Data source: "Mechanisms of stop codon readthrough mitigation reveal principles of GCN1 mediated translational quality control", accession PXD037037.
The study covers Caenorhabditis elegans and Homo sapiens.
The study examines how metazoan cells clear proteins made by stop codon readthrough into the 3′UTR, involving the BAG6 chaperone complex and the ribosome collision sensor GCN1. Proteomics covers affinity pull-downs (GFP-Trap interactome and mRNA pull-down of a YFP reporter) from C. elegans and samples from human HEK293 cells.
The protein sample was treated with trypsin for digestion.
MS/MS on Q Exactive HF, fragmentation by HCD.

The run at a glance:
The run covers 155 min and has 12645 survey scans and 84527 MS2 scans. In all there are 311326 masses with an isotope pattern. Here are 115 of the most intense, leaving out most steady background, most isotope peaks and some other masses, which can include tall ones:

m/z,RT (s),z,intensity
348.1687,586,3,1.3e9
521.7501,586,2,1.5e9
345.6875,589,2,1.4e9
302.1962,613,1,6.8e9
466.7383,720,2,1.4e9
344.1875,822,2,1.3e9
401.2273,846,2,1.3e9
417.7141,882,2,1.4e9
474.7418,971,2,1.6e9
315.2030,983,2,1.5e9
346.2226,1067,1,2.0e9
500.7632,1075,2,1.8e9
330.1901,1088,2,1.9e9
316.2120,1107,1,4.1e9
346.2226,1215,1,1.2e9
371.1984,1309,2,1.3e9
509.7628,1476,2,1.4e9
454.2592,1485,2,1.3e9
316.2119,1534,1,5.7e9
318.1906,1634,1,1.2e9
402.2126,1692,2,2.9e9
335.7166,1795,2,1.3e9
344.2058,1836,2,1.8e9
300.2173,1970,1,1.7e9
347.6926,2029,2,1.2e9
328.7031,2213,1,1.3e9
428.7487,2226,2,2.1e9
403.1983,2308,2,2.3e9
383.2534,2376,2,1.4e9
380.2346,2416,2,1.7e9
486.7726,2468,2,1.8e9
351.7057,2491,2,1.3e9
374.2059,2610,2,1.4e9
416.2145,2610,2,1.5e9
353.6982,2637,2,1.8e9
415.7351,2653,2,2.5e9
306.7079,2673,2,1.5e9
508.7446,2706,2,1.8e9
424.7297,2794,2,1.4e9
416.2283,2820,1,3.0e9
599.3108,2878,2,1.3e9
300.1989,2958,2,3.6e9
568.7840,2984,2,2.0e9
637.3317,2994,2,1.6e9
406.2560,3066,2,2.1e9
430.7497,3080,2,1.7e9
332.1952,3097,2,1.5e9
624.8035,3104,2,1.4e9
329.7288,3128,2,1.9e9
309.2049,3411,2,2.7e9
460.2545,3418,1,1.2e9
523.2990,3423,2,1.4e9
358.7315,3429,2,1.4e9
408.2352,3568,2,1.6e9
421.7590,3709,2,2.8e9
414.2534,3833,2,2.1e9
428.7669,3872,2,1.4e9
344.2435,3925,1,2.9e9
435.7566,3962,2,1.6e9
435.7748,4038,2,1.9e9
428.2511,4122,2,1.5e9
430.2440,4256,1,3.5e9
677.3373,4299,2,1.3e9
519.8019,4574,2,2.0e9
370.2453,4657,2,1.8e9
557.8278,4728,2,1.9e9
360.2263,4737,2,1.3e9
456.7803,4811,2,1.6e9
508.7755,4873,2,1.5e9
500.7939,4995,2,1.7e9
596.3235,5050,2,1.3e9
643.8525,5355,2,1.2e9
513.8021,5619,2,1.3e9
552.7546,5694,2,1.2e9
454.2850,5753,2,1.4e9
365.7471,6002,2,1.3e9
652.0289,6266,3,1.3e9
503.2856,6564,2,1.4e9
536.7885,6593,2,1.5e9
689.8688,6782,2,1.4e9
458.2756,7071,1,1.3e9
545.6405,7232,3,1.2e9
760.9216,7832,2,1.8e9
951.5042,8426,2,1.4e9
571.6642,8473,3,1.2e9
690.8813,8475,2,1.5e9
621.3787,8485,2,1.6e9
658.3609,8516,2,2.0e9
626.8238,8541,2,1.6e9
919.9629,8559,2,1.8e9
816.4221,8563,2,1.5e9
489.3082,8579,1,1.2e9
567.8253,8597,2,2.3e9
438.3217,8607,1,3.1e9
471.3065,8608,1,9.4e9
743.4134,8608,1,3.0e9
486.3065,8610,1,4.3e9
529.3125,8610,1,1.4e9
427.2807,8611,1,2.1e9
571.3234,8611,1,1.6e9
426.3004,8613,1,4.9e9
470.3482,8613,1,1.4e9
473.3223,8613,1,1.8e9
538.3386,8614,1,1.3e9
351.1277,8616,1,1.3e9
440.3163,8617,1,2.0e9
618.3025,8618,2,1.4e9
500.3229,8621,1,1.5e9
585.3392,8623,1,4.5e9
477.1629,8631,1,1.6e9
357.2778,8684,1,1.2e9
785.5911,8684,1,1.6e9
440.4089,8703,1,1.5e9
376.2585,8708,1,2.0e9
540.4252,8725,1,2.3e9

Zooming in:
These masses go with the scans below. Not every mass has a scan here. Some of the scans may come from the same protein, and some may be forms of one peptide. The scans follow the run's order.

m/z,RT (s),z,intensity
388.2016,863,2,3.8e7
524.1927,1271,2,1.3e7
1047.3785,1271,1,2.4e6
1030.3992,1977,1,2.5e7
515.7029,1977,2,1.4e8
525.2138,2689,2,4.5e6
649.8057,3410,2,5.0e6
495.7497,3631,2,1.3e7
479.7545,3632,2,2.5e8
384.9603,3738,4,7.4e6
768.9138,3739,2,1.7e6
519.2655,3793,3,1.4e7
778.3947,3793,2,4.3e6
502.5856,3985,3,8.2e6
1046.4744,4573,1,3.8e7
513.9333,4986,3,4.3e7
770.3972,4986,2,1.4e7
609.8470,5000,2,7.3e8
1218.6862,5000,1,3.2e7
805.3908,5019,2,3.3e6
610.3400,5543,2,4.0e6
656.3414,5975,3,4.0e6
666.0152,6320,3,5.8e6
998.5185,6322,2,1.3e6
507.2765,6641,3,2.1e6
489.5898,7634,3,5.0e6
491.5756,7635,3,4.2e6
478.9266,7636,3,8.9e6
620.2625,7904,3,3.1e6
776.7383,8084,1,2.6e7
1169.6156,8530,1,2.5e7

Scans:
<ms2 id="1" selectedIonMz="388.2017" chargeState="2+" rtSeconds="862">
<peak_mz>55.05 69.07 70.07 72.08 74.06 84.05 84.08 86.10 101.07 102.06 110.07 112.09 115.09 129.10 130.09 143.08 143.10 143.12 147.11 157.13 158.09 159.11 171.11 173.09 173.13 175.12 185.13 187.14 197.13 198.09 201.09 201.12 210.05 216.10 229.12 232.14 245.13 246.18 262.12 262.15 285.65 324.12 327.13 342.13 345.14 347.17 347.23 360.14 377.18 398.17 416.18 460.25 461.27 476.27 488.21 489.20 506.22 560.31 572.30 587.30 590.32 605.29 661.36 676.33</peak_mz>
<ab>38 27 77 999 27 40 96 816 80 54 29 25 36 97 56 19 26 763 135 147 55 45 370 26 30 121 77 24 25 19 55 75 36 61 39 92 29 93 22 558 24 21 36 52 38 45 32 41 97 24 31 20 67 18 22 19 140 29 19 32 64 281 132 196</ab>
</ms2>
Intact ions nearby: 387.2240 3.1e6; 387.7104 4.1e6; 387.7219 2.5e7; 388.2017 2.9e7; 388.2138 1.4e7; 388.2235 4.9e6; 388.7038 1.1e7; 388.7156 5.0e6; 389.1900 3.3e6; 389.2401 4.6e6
Peptide matches: {"VAVEDSR": "99%"}
Fragment ions: imm(V) at 72.08, imm(E-H2O) at 84.05, imm(E) at 102.06, imm(R-NH3) at 112.09, a2 at 143.12, y1-NH3 at 158.09, b2 at 171.11, y1 at 175.12, internal-VE-CO at 201.12, internal-VE at 229.12, y2-NH3 at 245.13, y2 at 262.15, y3 at 377.18, y4-H2O at 488.21, y4-NH3 at 489.20, y4 at 506.22, y5 at 605.29, y6 at 676.33

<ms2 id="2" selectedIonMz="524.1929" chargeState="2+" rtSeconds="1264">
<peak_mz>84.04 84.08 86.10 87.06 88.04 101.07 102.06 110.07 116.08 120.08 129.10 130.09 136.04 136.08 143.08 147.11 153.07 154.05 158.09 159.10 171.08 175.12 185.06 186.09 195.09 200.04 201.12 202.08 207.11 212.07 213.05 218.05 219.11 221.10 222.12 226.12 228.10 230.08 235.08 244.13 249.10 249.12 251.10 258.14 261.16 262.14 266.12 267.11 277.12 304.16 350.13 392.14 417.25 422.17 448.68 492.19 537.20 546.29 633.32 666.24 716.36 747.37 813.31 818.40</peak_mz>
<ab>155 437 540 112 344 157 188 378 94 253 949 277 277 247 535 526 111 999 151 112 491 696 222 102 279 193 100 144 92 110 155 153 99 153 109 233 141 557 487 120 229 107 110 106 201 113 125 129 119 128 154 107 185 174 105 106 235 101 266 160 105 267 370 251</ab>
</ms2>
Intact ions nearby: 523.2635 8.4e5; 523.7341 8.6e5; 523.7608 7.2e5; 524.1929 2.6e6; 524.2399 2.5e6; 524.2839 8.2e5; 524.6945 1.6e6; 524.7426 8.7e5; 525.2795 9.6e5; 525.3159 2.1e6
Peptide matches: {"SM[Oxidation]FEDC[Carbamidomethyl]N[Deamidated]K": "99%"}
Fragment ions: imm(E-H2O) at 84.04, imm(K-NH3) at 84.08, imm(D) at 88.04, imm(E) at 102.06, imm(F) at 120.08, y1-H2O at 129.10, y1-NH3 at 130.09, y1 at 147.11, b2-CH4SO at 171.08, b2 at 235.08, y2-H2O at 244.13, y2 at 262.14, y3 at 422.17, parent-CH4SO^2 at 492.19, y4 at 537.20, y5 at 666.24, y6 at 813.31

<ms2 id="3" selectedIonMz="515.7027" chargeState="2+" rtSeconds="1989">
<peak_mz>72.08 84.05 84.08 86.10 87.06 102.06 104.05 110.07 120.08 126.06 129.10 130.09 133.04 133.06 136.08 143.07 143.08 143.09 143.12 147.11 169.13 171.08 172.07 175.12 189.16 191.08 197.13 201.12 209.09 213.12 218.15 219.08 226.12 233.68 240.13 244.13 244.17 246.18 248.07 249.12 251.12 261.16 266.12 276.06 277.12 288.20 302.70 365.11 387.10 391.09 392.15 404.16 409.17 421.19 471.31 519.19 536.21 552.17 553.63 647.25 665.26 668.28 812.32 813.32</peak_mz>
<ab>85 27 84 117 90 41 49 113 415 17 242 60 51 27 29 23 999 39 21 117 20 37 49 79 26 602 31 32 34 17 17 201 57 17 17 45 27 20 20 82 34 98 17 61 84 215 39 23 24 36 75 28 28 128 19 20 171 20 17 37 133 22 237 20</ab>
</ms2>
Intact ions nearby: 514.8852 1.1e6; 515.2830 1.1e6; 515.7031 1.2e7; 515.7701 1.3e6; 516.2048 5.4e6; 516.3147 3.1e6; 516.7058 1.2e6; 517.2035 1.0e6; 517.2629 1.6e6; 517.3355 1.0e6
Peptide matches: {"SMFEDC[Carbamidomethyl]NK": "99%"}
Fragment ions: imm(E-H2O) at 84.05, imm(K-NH3) at 84.08, imm(N) at 87.06, imm(E) at 102.06, imm(M) at 104.05, imm(F) at 120.08, y1-H2O at 129.10, y1-NH3 at 130.09, imm(C(cam)) at 133.04, y1 at 147.11, a2 at 191.08, b2 at 219.08, y2-NH3 at 244.13, internal-DC[Carbamidomethyl]-CO at 248.07, internal-FE-CO at 249.12, y2 at 261.16, internal-DC[Carbamidomethyl] at 276.06, internal-FE at 277.12, internal-FED at 392.15, y3-NH3 at 404.16, y3 at 421.19, y4-NH3 at 519.19, y4 at 536.21, internal-FEDC[Carbamidomethyl] at 552.17, y5-H2O at 647.25, y5 at 665.26, y6 at 812.32

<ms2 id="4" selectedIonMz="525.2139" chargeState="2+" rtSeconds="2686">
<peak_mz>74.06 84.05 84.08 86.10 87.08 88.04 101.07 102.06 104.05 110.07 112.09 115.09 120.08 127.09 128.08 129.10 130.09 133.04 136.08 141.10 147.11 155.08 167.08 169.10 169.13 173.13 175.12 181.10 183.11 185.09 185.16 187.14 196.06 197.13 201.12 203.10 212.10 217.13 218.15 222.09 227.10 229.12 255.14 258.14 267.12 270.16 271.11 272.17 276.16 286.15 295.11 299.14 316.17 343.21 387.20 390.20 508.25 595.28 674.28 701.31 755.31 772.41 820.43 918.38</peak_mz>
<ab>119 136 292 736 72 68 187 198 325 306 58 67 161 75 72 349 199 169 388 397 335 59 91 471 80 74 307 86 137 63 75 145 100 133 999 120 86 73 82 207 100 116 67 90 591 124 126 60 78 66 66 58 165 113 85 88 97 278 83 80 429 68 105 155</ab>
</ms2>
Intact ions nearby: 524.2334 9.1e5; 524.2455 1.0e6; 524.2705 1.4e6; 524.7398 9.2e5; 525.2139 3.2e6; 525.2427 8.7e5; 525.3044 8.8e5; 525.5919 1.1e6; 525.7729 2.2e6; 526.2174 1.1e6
Peptide matches: {"MYC[Carbamidomethyl]SGFER": "98%"}
Fragment ions: imm(E-H2O) at 84.05, imm(E) at 102.06, imm(M) at 104.05, imm(R-NH3) at 112.09, imm(F) at 120.08, imm(C(cam)) at 133.04, imm(Y) at 136.08, y1 at 175.12, a2 at 267.12, y2-H2O at 286.15, b2 at 295.11, y4 at 508.25, y5 at 595.28, y6 at 755.31, y7 at 918.38

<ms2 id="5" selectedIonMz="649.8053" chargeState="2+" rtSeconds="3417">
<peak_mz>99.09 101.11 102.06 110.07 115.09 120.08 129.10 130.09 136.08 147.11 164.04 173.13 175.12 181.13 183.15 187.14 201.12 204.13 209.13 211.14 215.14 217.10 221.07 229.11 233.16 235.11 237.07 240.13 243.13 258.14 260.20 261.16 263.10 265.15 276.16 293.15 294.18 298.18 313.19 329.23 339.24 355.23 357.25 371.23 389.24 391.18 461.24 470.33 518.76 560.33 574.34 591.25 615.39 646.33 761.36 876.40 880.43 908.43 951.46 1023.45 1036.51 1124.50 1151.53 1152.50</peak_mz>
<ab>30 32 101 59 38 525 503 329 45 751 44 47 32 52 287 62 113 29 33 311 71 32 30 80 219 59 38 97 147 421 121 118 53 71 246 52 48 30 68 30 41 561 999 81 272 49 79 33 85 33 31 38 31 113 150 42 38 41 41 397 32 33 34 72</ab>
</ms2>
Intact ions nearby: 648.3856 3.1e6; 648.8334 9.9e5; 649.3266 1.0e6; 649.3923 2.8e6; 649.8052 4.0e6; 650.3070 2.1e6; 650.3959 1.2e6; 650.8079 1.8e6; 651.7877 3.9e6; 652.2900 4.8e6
Peptide matches: {"FDDGRVAFDEK": "99%"}
Fragment ions: imm(K) at 101.11, imm(E) at 102.06, imm(F) at 120.08, y1-H2O at 129.10, y1-NH3 at 130.09, y1 at 147.11, a2 at 235.11, y2-H2O at 258.14, b2 at 263.10, y2 at 276.16, y3 at 391.18, y8^2 at 461.24, y9^2 at 518.76, b5 at 591.25, b7 at 761.36, a8 at 880.43, b8 at 908.43, b9 at 1023.45, y9 at 1036.51, a10 at 1124.50, y10 at 1151.53, b10 at 1152.50

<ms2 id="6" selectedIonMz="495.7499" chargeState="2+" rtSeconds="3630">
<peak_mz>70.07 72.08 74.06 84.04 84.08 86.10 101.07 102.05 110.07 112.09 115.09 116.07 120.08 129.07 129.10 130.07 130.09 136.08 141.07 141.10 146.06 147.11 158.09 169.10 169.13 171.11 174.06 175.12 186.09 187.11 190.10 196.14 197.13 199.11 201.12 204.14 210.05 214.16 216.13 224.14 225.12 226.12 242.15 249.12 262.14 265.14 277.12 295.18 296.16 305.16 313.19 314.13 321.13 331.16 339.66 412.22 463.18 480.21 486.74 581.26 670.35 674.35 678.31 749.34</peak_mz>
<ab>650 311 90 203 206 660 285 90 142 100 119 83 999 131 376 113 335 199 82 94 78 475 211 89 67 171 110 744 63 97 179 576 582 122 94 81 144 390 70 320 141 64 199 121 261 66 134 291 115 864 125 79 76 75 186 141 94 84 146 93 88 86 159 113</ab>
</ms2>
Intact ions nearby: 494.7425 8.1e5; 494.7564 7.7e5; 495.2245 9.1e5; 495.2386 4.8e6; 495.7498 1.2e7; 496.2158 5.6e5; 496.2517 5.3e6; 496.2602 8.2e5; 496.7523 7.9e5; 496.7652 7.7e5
Peptide matches: {"QLAPTW[Dioxidation]DK": "90%"}
Fragment ions: imm(P) at 70.07, imm(T) at 74.06, imm(Q-NH3) at 84.04, imm(K-NH3) at 84.08, imm(L/I) at 86.10, a1 at 101.07, y1-H2O at 129.10, y1-NH3 at 130.09, y1 at 147.11, a2 at 214.16, b2-H2O at 224.14, b2-NH3 at 225.12, b2 at 242.15, y2 at 262.14, b3-H2O at 295.18, b3-NH3 at 296.16, b3 at 313.19, y5^2 at 339.66, y3-NH3 at 463.18, y3 at 480.21, parent-H2O^2 at 486.74, y4 at 581.26, y5 at 678.31, y6 at 749.34

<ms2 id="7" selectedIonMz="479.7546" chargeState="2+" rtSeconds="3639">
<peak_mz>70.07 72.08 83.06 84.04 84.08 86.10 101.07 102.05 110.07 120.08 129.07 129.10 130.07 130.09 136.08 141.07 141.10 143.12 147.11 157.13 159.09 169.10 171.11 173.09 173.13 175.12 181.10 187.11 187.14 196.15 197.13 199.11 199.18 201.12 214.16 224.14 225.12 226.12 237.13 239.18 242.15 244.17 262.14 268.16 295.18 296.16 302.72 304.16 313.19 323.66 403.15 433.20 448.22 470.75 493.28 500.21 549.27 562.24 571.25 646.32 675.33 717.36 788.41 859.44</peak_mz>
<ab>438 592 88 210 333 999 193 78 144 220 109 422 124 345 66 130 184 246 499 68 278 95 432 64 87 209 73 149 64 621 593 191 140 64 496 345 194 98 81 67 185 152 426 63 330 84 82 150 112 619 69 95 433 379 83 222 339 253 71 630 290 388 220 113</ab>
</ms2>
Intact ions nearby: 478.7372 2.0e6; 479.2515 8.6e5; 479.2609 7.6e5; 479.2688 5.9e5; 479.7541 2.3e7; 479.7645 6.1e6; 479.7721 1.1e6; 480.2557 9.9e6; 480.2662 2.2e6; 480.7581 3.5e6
Relative to scan 6, the neutral mass is about 31.99 Da lighter. The peaks in common include scan 6's b2, b3, y1 and y2. Moved by the same mass, divided by the ion's charge: that scan's y3 to 448.22, y4 to 549.27, y5 to 646.32, y5^2 to 323.66, y6 to 717.36.
Peptide matches: {"QLAPTWDK": "99%"}
Fragment ions: imm(P) at 70.07, imm(Q-NH3) at 84.04, imm(K-NH3) at 84.08, imm(L/I) at 86.10, a1 at 101.07, y1-H2O at 129.10, y1-NH3 at 130.09, internal-AP-CO at 141.10, y1 at 147.11, imm(W) at 159.09, internal-AP at 169.10, internal-PT-CO at 171.11, internal-PT-H2O at 181.10, internal-PT at 199.11, a2 at 214.16, b2-H2O at 224.14, b2-NH3 at 225.12, b2 at 242.15, y2 at 262.14, b3-H2O at 295.18, b3-NH3 at 296.16, b3 at 313.19, y5^2 at 323.66, y3 at 448.22, parent-H2O^2 at 470.75, b5-H2O at 493.28, internal-PTWD at 500.21, y4 at 549.27, y5 at 646.32, y6 at 717.36

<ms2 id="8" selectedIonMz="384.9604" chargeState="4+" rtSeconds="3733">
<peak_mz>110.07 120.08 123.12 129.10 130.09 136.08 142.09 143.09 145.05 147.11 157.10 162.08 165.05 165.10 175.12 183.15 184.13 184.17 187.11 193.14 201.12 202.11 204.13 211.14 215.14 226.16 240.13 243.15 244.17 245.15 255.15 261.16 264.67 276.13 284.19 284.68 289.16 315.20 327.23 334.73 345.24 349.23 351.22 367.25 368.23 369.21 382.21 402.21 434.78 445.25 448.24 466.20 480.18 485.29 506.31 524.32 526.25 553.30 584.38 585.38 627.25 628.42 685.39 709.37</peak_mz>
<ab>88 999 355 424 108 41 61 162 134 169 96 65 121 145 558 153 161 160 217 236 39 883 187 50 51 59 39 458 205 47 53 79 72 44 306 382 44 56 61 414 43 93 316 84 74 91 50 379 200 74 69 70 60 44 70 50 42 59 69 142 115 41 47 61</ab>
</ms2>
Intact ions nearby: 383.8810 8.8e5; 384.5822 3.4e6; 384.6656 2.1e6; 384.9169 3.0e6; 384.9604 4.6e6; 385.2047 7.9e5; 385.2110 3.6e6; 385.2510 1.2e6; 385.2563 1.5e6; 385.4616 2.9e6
Peptide matches: {"FQGVPLK[Carboxymethyl]GEAHAPK": "75%"}
Fragment ions: imm(H) at 110.07, imm(F) at 120.08, y1-H2O at 129.10, y1-NH3 at 130.09, y1 at 147.11, y2-H2O at 226.16, y2 at 244.17, b2 at 276.13, y3 at 315.20, y10^3 at 369.21, y8^2 at 448.24, y10^2 at 553.30, y7 at 709.37

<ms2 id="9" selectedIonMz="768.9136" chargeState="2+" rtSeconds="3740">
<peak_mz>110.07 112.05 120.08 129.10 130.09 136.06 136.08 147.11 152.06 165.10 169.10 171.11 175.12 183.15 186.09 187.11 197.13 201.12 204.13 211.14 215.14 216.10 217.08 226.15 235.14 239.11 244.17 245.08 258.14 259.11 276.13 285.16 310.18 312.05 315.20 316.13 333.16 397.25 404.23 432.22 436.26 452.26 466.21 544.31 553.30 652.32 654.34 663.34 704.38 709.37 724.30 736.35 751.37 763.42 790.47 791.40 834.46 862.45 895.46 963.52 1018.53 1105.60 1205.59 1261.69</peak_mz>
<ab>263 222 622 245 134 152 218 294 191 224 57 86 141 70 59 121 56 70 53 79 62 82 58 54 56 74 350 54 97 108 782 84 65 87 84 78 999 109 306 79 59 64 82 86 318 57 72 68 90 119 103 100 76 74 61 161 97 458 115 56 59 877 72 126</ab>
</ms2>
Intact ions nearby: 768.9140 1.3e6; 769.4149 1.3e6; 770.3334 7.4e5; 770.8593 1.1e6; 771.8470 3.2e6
Peptide matches: {"FQGVPLK[Carboxymethyl]GEAHAPK": "75%"}
Fragment ions: imm(H) at 110.07, imm(F) at 120.08, y1-H2O at 129.10, y1-NH3 at 130.09, y1 at 147.11, internal-AP at 169.10, internal-PL-CO at 183.15, internal-QG at 186.09, internal-VP at 197.13, internal-PL at 211.14, y2-H2O at 226.15, y2 at 244.17, b2-NH3 at 259.11, b2 at 276.13, internal-QGV at 285.16, y3 at 315.20, b3-NH3 at 316.13, b3 at 333.16, internal-PLK[Carboxymethyl] at 397.25, a4 at 404.23, b4 at 432.22, y4 at 452.26, y10^2 at 553.30, internal-PLK[Carboxymethyl]GEA at 654.34, y7 at 709.37, y8 at 895.46, y10 at 1105.60, b11-NH3 at 1205.59, y12 at 1261.69

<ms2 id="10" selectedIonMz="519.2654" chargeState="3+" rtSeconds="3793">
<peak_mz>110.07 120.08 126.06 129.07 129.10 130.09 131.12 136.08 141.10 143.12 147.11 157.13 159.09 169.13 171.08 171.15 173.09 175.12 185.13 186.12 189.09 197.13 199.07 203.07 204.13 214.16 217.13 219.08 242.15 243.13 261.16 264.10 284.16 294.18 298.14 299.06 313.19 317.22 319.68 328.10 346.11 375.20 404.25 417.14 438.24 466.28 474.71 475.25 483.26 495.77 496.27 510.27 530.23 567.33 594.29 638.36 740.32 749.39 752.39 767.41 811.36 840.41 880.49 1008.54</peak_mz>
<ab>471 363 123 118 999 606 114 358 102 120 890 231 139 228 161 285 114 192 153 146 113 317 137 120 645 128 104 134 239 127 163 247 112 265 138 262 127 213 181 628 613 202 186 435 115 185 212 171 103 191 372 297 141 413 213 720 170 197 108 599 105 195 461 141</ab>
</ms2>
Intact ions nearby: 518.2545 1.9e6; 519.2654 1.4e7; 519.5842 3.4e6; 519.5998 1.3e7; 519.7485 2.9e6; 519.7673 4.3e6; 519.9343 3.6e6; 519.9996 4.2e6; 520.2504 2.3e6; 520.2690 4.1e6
Peptide matches: {"ESM[Oxidation]ALQLEATYRK": "99%"}
Fragment ions: y1-H2O at 129.10, y1-NH3 at 130.09, imm(Y) at 136.08, y1 at 147.11, internal-AL-CO at 157.13, internal-AT at 173.09, internal-AL at 185.13, a2 at 189.09, b2-H2O at 199.07, internal-LQ-CO at 214.16, internal-M[Oxidation]A at 219.08, internal-LQ at 242.15, internal-LE at 243.13, y4^2 at 284.16, internal-ALQ at 313.19, y5^2 at 319.68, b3-H2O at 346.11, y6-H2O^2 at 375.20, b4-H2O at 417.14, y3 at 466.28, y8-H2O^2 at 495.77, y8-NH3^2 at 496.27, b5-H2O at 530.23, y4 at 567.33, y5 at 638.36, y6-H2O at 749.39, y6 at 767.41, y7 at 880.49, y8 at 1008.54

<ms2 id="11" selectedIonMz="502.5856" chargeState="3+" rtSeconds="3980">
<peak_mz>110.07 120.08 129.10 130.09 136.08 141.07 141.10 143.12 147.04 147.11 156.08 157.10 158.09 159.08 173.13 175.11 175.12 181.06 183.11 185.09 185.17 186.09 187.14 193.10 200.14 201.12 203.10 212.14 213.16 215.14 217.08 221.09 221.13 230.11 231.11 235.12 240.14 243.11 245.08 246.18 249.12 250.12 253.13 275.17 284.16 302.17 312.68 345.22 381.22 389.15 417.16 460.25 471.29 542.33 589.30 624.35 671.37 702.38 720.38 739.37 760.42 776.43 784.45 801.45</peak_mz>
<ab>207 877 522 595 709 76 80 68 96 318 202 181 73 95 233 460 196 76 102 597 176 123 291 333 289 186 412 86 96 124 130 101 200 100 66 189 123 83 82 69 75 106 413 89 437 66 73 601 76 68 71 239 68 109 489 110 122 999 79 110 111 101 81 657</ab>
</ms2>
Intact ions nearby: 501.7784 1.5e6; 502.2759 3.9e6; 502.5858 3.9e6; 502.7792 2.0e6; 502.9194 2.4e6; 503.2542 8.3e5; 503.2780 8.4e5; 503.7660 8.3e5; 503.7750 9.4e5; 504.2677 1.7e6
Peptide matches: {"FTQNYLDGSVKPH": "90%"}
Fragment ions: imm(H) at 110.07, imm(F) at 120.08, imm(Y) at 136.08, y1 at 156.08, a2 at 221.13, b2-H2O at 231.11, y2-H2O at 235.12, b2 at 249.12, y2 at 253.13, y6^2 at 312.68, y3 at 381.22, y6 at 624.35, y7 at 739.37

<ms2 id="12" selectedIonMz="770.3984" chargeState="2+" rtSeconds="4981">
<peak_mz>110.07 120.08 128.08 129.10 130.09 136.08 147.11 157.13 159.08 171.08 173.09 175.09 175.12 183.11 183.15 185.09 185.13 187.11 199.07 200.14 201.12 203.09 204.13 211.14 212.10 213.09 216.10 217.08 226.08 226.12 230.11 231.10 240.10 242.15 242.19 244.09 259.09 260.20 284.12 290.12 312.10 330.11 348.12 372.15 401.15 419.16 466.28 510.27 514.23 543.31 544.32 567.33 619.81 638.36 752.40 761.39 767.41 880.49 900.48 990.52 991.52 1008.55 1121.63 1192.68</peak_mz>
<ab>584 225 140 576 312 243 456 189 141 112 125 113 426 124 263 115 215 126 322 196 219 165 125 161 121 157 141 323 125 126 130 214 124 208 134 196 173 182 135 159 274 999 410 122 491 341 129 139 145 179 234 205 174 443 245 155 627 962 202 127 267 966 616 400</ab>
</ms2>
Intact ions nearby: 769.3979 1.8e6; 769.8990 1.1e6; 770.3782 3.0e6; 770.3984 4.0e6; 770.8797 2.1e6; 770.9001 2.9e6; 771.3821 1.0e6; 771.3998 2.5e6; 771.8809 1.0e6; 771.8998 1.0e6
Compared with scan 10, the neutral mass is about 15.99 Da lighter. The peaks in common include that scan's y1, y3, y4, y5, y6, y7 and y8.
Peptide matches: {"ESMALQLEATYRK": "99%"}
Fragment ions: y1-H2O at 129.10, y1-NH3 at 130.09, imm(Y) at 136.08, y1 at 147.11, internal-AL-CO at 157.13, internal-AT at 173.09, internal-MA-CO at 175.09, internal-AL at 185.13, b2-H2O at 199.07, internal-MA at 203.09, b2 at 217.08, internal-LQ at 242.15, internal-SMA at 290.12, b3-H2O at 330.11, b3 at 348.12, b4-H2O at 401.15, b4 at 419.16, y3 at 466.28, b5-H2O at 514.23, y4 at 567.33, y5 at 638.36, parent-H2O^2 at 761.39, y6 at 767.41, y7 at 880.49, y8-NH3 at 991.52, y8 at 1008.55, y9 at 1121.63, y10 at 1192.68

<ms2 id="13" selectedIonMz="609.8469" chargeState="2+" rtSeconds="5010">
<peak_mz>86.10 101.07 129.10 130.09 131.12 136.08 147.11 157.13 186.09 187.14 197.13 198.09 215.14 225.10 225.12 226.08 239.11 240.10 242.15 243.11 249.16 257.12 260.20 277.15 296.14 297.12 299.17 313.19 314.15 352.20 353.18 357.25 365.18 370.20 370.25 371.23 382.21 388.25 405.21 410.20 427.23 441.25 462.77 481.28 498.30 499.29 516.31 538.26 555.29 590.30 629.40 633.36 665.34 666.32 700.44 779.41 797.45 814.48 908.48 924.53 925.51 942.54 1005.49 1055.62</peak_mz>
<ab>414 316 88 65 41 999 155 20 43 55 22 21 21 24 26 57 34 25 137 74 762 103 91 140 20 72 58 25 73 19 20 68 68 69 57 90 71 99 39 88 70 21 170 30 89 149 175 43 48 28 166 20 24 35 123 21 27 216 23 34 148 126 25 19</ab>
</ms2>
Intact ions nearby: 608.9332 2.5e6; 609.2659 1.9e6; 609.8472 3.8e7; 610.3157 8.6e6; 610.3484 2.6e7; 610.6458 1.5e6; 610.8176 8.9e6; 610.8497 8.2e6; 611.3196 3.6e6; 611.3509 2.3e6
Peptide matches: {"YLQNAIQQLK": "99%"}
Fragment ions: imm(L/I) at 86.10, imm(Q) at 101.07, y1-H2O at 129.10, y1-NH3 at 130.09, imm(Y) at 136.08, y1 at 147.11, internal-NA at 186.09, internal-LQ at 242.15, internal-QN at 243.11, a2 at 249.16, internal-QQ at 257.12, y2 at 260.20, b2 at 277.15, internal-NAI at 299.17, internal-AIQ at 313.19, internal-QNA at 314.15, y3-H2O at 370.25, y3-NH3 at 371.23, y3 at 388.25, b3 at 405.21, internal-LQNA at 427.23, internal-AIQQ at 441.25, y4-H2O at 498.30, y4-NH3 at 499.29, y4 at 516.31, b5 at 590.30, y5 at 629.40, y6 at 700.44, y7-NH3 at 797.45, y7 at 814.48, y8-NH3 at 925.51, y8 at 942.54, y9 at 1055.62

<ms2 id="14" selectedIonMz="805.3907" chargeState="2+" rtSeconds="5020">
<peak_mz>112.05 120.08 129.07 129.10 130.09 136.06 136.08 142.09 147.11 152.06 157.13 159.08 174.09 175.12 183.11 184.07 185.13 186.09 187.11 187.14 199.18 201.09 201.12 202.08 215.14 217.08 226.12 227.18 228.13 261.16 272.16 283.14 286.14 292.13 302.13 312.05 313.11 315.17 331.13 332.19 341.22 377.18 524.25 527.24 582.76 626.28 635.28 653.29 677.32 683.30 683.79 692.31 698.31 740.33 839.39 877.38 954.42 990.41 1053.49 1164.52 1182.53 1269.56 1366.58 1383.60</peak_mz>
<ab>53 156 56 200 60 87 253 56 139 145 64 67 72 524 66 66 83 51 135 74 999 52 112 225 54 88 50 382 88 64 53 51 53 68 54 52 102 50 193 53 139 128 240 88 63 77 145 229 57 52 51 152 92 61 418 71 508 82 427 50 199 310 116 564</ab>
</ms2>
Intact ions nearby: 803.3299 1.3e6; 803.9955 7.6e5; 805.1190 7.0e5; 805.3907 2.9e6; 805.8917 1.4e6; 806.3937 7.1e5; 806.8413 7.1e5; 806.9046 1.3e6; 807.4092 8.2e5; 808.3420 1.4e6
Peptide matches: {"LINSEVDK[Carboxymethyl]EFSDR": "75%"}
Fragment ions: imm(F) at 120.08, internal-NS-CO at 174.09, y1 at 175.12, internal-NS-H2O at 184.07, a2 at 199.18, internal-NS at 202.08, internal-SE at 217.08, b2 at 227.18, internal-IN at 228.13, internal-DK[Carboxymethyl] at 302.13, internal-NSE-H2O at 313.11, internal-INS at 315.17, internal-NSE at 331.13, b3 at 341.22, y3 at 377.18, y4 at 524.25, y8^2 at 527.24, y9-H2O^2 at 582.76, y10-H2O^2 at 626.28, y10^2 at 635.28, y5 at 653.29, y11-H2O^2 at 683.30, y11-NH3^2 at 683.79, y11^2 at 692.31, y12-NH3^2 at 740.33, y6 at 839.39, y7 at 954.42, y8 at 1053.49, y9-H2O at 1164.52, y9 at 1182.53, y10 at 1269.56, y11-NH3 at 1366.58, y11 at 1383.60

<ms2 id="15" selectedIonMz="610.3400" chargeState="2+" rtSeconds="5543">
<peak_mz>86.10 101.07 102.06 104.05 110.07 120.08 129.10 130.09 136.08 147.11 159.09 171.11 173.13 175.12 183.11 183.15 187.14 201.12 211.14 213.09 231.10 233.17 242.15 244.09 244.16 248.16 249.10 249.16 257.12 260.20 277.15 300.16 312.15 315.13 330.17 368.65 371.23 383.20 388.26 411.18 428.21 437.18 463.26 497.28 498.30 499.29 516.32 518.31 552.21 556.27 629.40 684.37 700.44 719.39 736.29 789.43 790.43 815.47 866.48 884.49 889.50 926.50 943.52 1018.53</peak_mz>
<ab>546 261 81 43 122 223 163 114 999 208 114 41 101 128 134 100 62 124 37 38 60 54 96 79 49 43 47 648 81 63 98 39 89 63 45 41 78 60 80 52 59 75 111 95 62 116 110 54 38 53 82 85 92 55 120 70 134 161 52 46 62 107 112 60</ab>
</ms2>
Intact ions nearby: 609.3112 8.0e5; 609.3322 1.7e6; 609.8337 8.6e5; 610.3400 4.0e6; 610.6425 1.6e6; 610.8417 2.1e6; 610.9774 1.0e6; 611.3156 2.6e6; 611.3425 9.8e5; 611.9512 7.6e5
Relative to scan 13, the neutral mass is about 0.99 Da heavier. Shared peaks include scan 13's b2, y1, y2, y3, y4, y5 and y6. Shifted by that mass: scan 13's y7 to 815.47, y8 to 943.52.
Peptide matches: {"YLQN[Deamidated]AIQQLK": "99%"}
Fragment ions: imm(L/I) at 86.10, imm(Q) at 101.07, y1-H2O at 129.10, y1-NH3 at 130.09, imm(Y) at 136.08, y1 at 147.11, internal-LQ at 242.15, internal-QN[Deamidated] at 244.09, a2 at 249.16, internal-QQ at 257.12, y2 at 260.20, b2 at 277.15, internal-N[Deamidated]AI at 300.16, internal-QN[Deamidated]A at 315.13, y3-NH3 at 371.23, y3 at 388.26, internal-LQN[Deamidated]A at 428.21, y4-H2O at 498.30, y4-NH3 at 499.29, y4 at 516.32, y5 at 629.40, y6 at 700.44, y7 at 815.47, y8-NH3 at 926.50, y8 at 943.52

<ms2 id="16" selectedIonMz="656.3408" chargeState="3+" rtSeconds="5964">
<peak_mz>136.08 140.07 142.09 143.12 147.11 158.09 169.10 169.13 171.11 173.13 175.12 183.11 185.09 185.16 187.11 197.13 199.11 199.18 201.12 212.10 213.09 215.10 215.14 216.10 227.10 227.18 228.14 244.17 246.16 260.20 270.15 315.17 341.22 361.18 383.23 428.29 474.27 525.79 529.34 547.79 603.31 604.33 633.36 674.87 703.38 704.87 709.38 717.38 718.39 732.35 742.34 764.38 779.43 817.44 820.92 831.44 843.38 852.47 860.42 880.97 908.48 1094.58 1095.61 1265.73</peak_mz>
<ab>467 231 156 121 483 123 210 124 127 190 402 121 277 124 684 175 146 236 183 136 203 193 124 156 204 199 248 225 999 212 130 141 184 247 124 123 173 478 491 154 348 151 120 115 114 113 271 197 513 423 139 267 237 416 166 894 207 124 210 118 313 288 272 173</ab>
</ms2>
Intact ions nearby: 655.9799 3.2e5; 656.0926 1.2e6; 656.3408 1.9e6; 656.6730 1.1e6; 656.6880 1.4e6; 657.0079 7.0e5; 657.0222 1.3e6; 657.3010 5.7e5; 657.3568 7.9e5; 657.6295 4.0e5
Peptide matches: {"QTESLNSIK[Carboxymethyl]ESYPTALK": "75%"}
Fragment ions: imm(Y) at 136.08, y1 at 147.11, b2-H2O at 212.10, b2-NH3 at 213.09, y2 at 260.20, internal-PTA at 270.15, internal-SLN at 315.17, internal-PTAL at 383.23, y5 at 529.34, y9^2 at 547.79, y10^2 at 604.33, y12^2 at 704.87, b7-H2O at 742.34, y7 at 779.43, y8 at 908.48, y9 at 1094.58

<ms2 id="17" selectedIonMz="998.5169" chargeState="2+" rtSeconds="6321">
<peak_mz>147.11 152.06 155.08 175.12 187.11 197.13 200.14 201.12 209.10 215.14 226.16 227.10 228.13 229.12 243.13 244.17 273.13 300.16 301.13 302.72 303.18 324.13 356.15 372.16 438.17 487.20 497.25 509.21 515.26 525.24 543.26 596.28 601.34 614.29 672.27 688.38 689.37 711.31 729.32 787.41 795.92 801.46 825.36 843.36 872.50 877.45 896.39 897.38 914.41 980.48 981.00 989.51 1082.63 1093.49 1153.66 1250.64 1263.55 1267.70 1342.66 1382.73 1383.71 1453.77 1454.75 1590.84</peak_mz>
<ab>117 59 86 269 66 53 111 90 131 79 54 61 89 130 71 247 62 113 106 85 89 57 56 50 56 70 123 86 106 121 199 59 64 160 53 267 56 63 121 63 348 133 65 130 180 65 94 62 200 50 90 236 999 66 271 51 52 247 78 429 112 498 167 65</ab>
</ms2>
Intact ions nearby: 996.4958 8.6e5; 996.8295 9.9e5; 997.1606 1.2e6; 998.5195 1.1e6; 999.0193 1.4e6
Peptide matches: {"ELYHADNAPIAISNAIQR": "99%"}
Fragment ions: y1 at 175.12, internal-IS at 201.12, internal-HA at 209.10, a2 at 215.14, b2 at 243.13, internal-YH-CO at 273.13, internal-YH at 301.13, y2 at 303.18, internal-HAD at 324.13, internal-HADN at 438.17, a4 at 515.26, b4-H2O at 525.24, b4 at 543.26, b5-H2O at 596.28, y5 at 601.34, b5 at 614.29, y6 at 688.38, b6-H2O at 711.31, b6 at 729.32, y15-NH3^2 at 787.41, y15^2 at 795.92, y7 at 801.46, b7-H2O at 825.36, b7 at 843.36, y8 at 872.50, y16^2 at 877.45, b8-H2O at 896.39, b8-NH3 at 897.38, b8 at 914.41, parent-H2O^2 at 989.51, y10 at 1082.63, y11 at 1153.66, y12 at 1267.70, y13 at 1382.73, y14 at 1453.77, y15 at 1590.84

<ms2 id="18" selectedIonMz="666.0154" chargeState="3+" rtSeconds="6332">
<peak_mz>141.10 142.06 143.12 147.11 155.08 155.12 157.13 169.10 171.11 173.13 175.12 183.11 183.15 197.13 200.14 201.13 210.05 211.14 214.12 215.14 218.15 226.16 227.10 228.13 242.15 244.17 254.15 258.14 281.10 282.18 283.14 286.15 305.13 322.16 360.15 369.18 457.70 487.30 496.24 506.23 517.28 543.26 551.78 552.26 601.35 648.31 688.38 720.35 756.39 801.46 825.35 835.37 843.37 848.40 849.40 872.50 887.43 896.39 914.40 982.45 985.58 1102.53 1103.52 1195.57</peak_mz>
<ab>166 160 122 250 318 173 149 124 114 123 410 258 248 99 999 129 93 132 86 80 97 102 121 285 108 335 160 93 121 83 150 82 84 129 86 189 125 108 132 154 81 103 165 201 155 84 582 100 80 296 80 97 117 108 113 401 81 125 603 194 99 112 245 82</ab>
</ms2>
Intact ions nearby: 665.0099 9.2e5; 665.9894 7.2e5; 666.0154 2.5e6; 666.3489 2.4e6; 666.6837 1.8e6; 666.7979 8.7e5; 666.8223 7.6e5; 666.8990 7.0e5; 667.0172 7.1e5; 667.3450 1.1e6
The same neutral mass as scan 17, in a different charge state and at about the same time. Shared peaks include scan 17's b4, b7, b8, y1, y5, y6, y7 and y8.
Peptide matches: {"ELYHADNAPIAISNAIQR": "99%"}
Fragment ions: y1 at 175.12, a2 at 215.14, internal-API at 282.18, internal-NAP at 283.14, y2-NH3 at 286.15, b8^2 at 457.70, y4 at 487.30, b9^2 at 506.23, b4 at 543.26, y5 at 601.35, y6 at 688.38, y7 at 801.46, b7-H2O at 825.35, b7 at 843.37, y8 at 872.50, b8-H2O at 896.39, b8 at 914.40, y9 at 985.58, b11 at 1195.57

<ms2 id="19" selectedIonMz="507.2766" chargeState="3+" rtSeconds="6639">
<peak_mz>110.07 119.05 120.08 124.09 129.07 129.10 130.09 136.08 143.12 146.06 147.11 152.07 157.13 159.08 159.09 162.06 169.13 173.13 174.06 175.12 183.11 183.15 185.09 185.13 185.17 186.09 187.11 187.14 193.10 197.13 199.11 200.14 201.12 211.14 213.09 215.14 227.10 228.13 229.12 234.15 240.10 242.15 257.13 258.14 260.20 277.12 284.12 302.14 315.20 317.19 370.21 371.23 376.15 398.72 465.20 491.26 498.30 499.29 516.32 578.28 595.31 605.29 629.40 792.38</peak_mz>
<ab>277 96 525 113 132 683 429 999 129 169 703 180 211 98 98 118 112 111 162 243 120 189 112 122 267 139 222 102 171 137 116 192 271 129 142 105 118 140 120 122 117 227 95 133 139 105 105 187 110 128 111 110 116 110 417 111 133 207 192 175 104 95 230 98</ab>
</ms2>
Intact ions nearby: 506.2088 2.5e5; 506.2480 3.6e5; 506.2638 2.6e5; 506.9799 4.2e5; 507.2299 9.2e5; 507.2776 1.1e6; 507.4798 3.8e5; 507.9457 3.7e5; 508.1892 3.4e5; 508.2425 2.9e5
Against scan 13, the neutral mass is about 301.13 Da heavier. The peaks in common include scan 13's y1, y2, y4 and y5. Shifted by that mass: scan 13's b2 to 578.28 (b4 here).
Peptide matches: {"DK[Carboxymethyl]YLQNAIQQLK": "70%"}
Fragment ions: y1-H2O at 129.10, y1-NH3 at 130.09, imm(Y) at 136.08, y1 at 147.11, y2 at 260.20, b2-H2O at 284.12, b2 at 302.14, y5^2 at 315.20, internal-IQQ at 370.21, y3-NH3 at 371.23, b3 at 465.20, y4-H2O at 498.30, y4-NH3 at 499.29, y4 at 516.32, b4 at 578.28, y5 at 629.40

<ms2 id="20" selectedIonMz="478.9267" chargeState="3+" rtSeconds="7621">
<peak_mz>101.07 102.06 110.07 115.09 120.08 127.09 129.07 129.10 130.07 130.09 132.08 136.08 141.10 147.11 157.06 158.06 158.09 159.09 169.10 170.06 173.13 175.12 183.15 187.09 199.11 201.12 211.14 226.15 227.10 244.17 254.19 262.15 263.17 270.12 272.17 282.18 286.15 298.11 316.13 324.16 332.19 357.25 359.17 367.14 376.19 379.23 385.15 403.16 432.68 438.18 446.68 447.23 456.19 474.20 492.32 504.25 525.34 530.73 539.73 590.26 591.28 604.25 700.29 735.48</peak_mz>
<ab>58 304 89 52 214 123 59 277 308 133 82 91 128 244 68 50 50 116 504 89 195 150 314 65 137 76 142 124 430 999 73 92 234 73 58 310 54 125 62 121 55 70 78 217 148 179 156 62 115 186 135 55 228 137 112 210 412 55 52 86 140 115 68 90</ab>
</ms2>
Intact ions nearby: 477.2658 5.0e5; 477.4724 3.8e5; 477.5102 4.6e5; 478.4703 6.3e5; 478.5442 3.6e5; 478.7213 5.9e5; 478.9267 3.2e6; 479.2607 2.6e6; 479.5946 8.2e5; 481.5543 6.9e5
Peptide matches: {"EWSAPEPLPAIPK": "99%"}
Fragment ions: a1 at 102.06, y1-H2O at 129.10, y1-NH3 at 130.09, y1 at 147.11, imm(W) at 159.09, y2-H2O at 226.15, y2 at 244.17, y5^2 at 263.17, internal-LPA at 282.18, b2-H2O at 298.11, b2 at 316.13, internal-PEP at 324.16, y3 at 357.25, internal-PLPA at 379.23, b3-H2O at 385.15, b3 at 403.16, b4-H2O at 456.19, b4 at 474.20, internal-PLPAI at 492.32, y5 at 525.34, b6 at 700.29, y7 at 735.48

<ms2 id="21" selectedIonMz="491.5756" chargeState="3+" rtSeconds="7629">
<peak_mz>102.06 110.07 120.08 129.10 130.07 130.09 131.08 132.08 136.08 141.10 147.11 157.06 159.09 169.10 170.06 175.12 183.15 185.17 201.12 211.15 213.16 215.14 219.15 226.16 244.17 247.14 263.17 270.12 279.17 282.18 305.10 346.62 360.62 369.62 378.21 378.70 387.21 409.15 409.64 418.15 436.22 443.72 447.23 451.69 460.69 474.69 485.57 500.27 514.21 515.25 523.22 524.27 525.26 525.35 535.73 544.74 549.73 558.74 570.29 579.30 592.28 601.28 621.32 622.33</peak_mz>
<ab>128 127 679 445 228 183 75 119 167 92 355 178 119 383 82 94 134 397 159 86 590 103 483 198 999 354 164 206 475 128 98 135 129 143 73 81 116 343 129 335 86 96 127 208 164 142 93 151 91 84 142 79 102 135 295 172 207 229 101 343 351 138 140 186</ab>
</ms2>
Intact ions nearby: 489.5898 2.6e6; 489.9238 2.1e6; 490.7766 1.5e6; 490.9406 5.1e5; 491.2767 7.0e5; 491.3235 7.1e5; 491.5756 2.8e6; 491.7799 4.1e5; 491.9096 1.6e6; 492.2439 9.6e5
Peptide matches: {"EWSAPEPLPAIPK + a calcium ion in place of two protons (+37.947 Da) (site open)": "40%"}
Fragment ions: a1 at 102.06, y1-H2O at 129.10, y1-NH3 at 130.09, y1 at 147.11, imm(W) at 159.09, y2-H2O at 226.16, y2 at 244.17, y5^2 at 263.17, parent-H2O^3 at 485.57, y9^2 at 500.27, y11-H2O^2 at 570.29, y11^2 at 579.30

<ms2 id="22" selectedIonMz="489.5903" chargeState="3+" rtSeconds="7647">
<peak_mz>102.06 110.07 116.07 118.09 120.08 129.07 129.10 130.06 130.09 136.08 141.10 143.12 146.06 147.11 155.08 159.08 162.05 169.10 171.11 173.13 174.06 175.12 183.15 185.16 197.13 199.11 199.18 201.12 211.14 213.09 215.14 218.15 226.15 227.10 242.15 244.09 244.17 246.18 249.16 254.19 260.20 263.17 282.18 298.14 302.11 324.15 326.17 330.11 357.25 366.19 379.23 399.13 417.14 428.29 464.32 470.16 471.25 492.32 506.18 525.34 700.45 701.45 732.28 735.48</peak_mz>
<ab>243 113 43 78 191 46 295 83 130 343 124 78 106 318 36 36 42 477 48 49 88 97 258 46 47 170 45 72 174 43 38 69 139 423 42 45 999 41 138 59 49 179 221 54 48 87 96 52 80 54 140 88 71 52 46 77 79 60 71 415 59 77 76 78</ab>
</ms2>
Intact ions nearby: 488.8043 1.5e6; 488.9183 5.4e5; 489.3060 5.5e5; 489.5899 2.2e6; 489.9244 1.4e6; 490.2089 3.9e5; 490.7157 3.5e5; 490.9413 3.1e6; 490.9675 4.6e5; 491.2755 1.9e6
Compared with scan 20, the neutral mass is about 31.99 Da heavier. Shared peaks include scan 20's y1, y2, y3, y5, y5^2 and y7. Moved by the same mass: scan 20's b4 to 506.18, b6 to 732.28.
Peptide matches: {"EW[Dioxidation]SAPEPLPAIPK": "90%"}
Fragment ions: a1 at 102.06, y1-H2O at 129.10, y1-NH3 at 130.09, y1 at 147.11, y2-H2O at 226.15, y2 at 244.17, y5^2 at 263.17, internal-LPA at 282.18, internal-APE at 298.14, internal-PEP at 324.15, b2-H2O at 330.11, y3 at 357.25, internal-PLPA at 379.23, b3-H2O at 417.14, y4 at 428.29, internal-PLPAI at 492.32, b4 at 506.18, y5 at 525.34, b6 at 732.28, y7 at 735.48

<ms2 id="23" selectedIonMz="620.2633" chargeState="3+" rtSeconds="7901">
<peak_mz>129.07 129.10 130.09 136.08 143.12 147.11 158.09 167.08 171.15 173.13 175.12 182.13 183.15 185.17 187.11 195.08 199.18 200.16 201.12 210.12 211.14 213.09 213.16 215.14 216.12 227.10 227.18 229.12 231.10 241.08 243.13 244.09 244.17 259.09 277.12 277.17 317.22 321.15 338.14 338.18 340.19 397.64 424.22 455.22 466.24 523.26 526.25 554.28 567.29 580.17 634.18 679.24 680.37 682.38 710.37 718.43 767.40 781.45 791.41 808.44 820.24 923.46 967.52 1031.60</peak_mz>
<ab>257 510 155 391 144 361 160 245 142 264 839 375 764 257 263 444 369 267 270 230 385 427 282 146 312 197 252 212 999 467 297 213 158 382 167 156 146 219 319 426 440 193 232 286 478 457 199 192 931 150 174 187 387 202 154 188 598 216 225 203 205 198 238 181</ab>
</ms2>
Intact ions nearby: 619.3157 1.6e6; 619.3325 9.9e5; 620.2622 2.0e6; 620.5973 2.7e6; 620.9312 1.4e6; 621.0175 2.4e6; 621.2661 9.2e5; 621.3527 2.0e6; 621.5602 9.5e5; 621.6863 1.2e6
Peptide matches: no reliable match
A peptide near this m/z would explain some peaks: VKPEIDVISIGETYAVK/3 at m/z 621.02, with y1 at 147.11, y3 at 317.22, b6 at 682.38, y6 at 710.37, y7 at 767.40, b7 at 781.45

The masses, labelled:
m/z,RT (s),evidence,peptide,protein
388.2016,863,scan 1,VAVEDSR,Y45G12B.2
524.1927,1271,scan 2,SM[Oxidation]FEDC[Carbamidomethyl]N[Deamidated]K,asb-2
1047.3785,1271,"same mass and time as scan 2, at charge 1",SM[Oxidation]FEDC[Carbamidomethyl]N[Deamidated]K,asb-2
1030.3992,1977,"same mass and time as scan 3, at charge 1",SMFEDC[Carbamidomethyl]NK,asb-2
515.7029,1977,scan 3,SMFEDC[Carbamidomethyl]NK,asb-2
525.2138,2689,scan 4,MYC[Carbamidomethyl]SGFER,EGF-like domain-containing protein (O16265)
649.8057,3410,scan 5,FDDGRVAFDEK,pdi-2
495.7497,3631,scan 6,QLAPTW[Dioxidation]DK,pdi-2
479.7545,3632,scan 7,QLAPTWDK,pdi-2
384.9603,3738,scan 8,FQGVPLK[Carboxymethyl]GEAHAPK (uncertain),"asb-2, if the peptide is right"
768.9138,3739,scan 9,FQGVPLK[Carboxymethyl]GEAHAPK (uncertain),"asb-2, if the peptide is right"
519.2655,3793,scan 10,ESM[Oxidation]ALQLEATYRK,asb-2
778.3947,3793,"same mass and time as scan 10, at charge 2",ESM[Oxidation]ALQLEATYRK,asb-2
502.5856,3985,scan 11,FTQNYLDGSVKPH,pdi-2
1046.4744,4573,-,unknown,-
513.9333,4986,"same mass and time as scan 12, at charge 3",ESMALQLEATYRK,asb-2
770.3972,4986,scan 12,ESMALQLEATYRK,asb-2
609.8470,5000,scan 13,YLQNAIQQLK,asb-2
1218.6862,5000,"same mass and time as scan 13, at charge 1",YLQNAIQQLK,asb-2
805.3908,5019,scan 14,LINSEVDK[Carboxymethyl]EFSDR (uncertain),"asb-2, if the peptide is right"
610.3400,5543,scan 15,YLQN[Deamidated]AIQQLK,asb-2
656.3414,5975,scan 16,QTESLNSIK[Carboxymethyl]ESYPTALK (uncertain),"asb-2, if the peptide is right"
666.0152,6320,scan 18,ELYHADNAPIAISNAIQR,mcm-7
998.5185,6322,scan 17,ELYHADNAPIAISNAIQR,mcm-7
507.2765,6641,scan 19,DK[Carboxymethyl]YLQNAIQQLK (uncertain),"asb-2, if the peptide is right"
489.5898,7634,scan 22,EW[Dioxidation]SAPEPLPAIPK,asb-2
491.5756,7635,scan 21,EWSAPEPLPAIPK with a calcium ion in place of two protons (+37.947 Da) (unlocalised) (only a guess),"asb-2, if the peptide is right"
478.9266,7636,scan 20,EWSAPEPLPAIPK,asb-2
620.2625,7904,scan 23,unknown,-
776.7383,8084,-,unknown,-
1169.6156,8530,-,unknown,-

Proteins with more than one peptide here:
- Scans 2, 3, 10, 12, 13, 15, 20 and 22: 4 peptides of ATP synthase F(0) complex subunit B2, mitochondrial (asb-2, Q19126). These scans cover residues 62-82, 226-238 and 290-299 of its 305 residues. Scans 8, 9, 14, 16, 19 and 21 may belong here too.
- Scans 5, 6, 7 and 11: 3 peptides of Protein disulfide-isomerase 2 (pdi-2, Q17770). These scans cover residues 205-215, 338-350 and 398-405 of its 493 residues.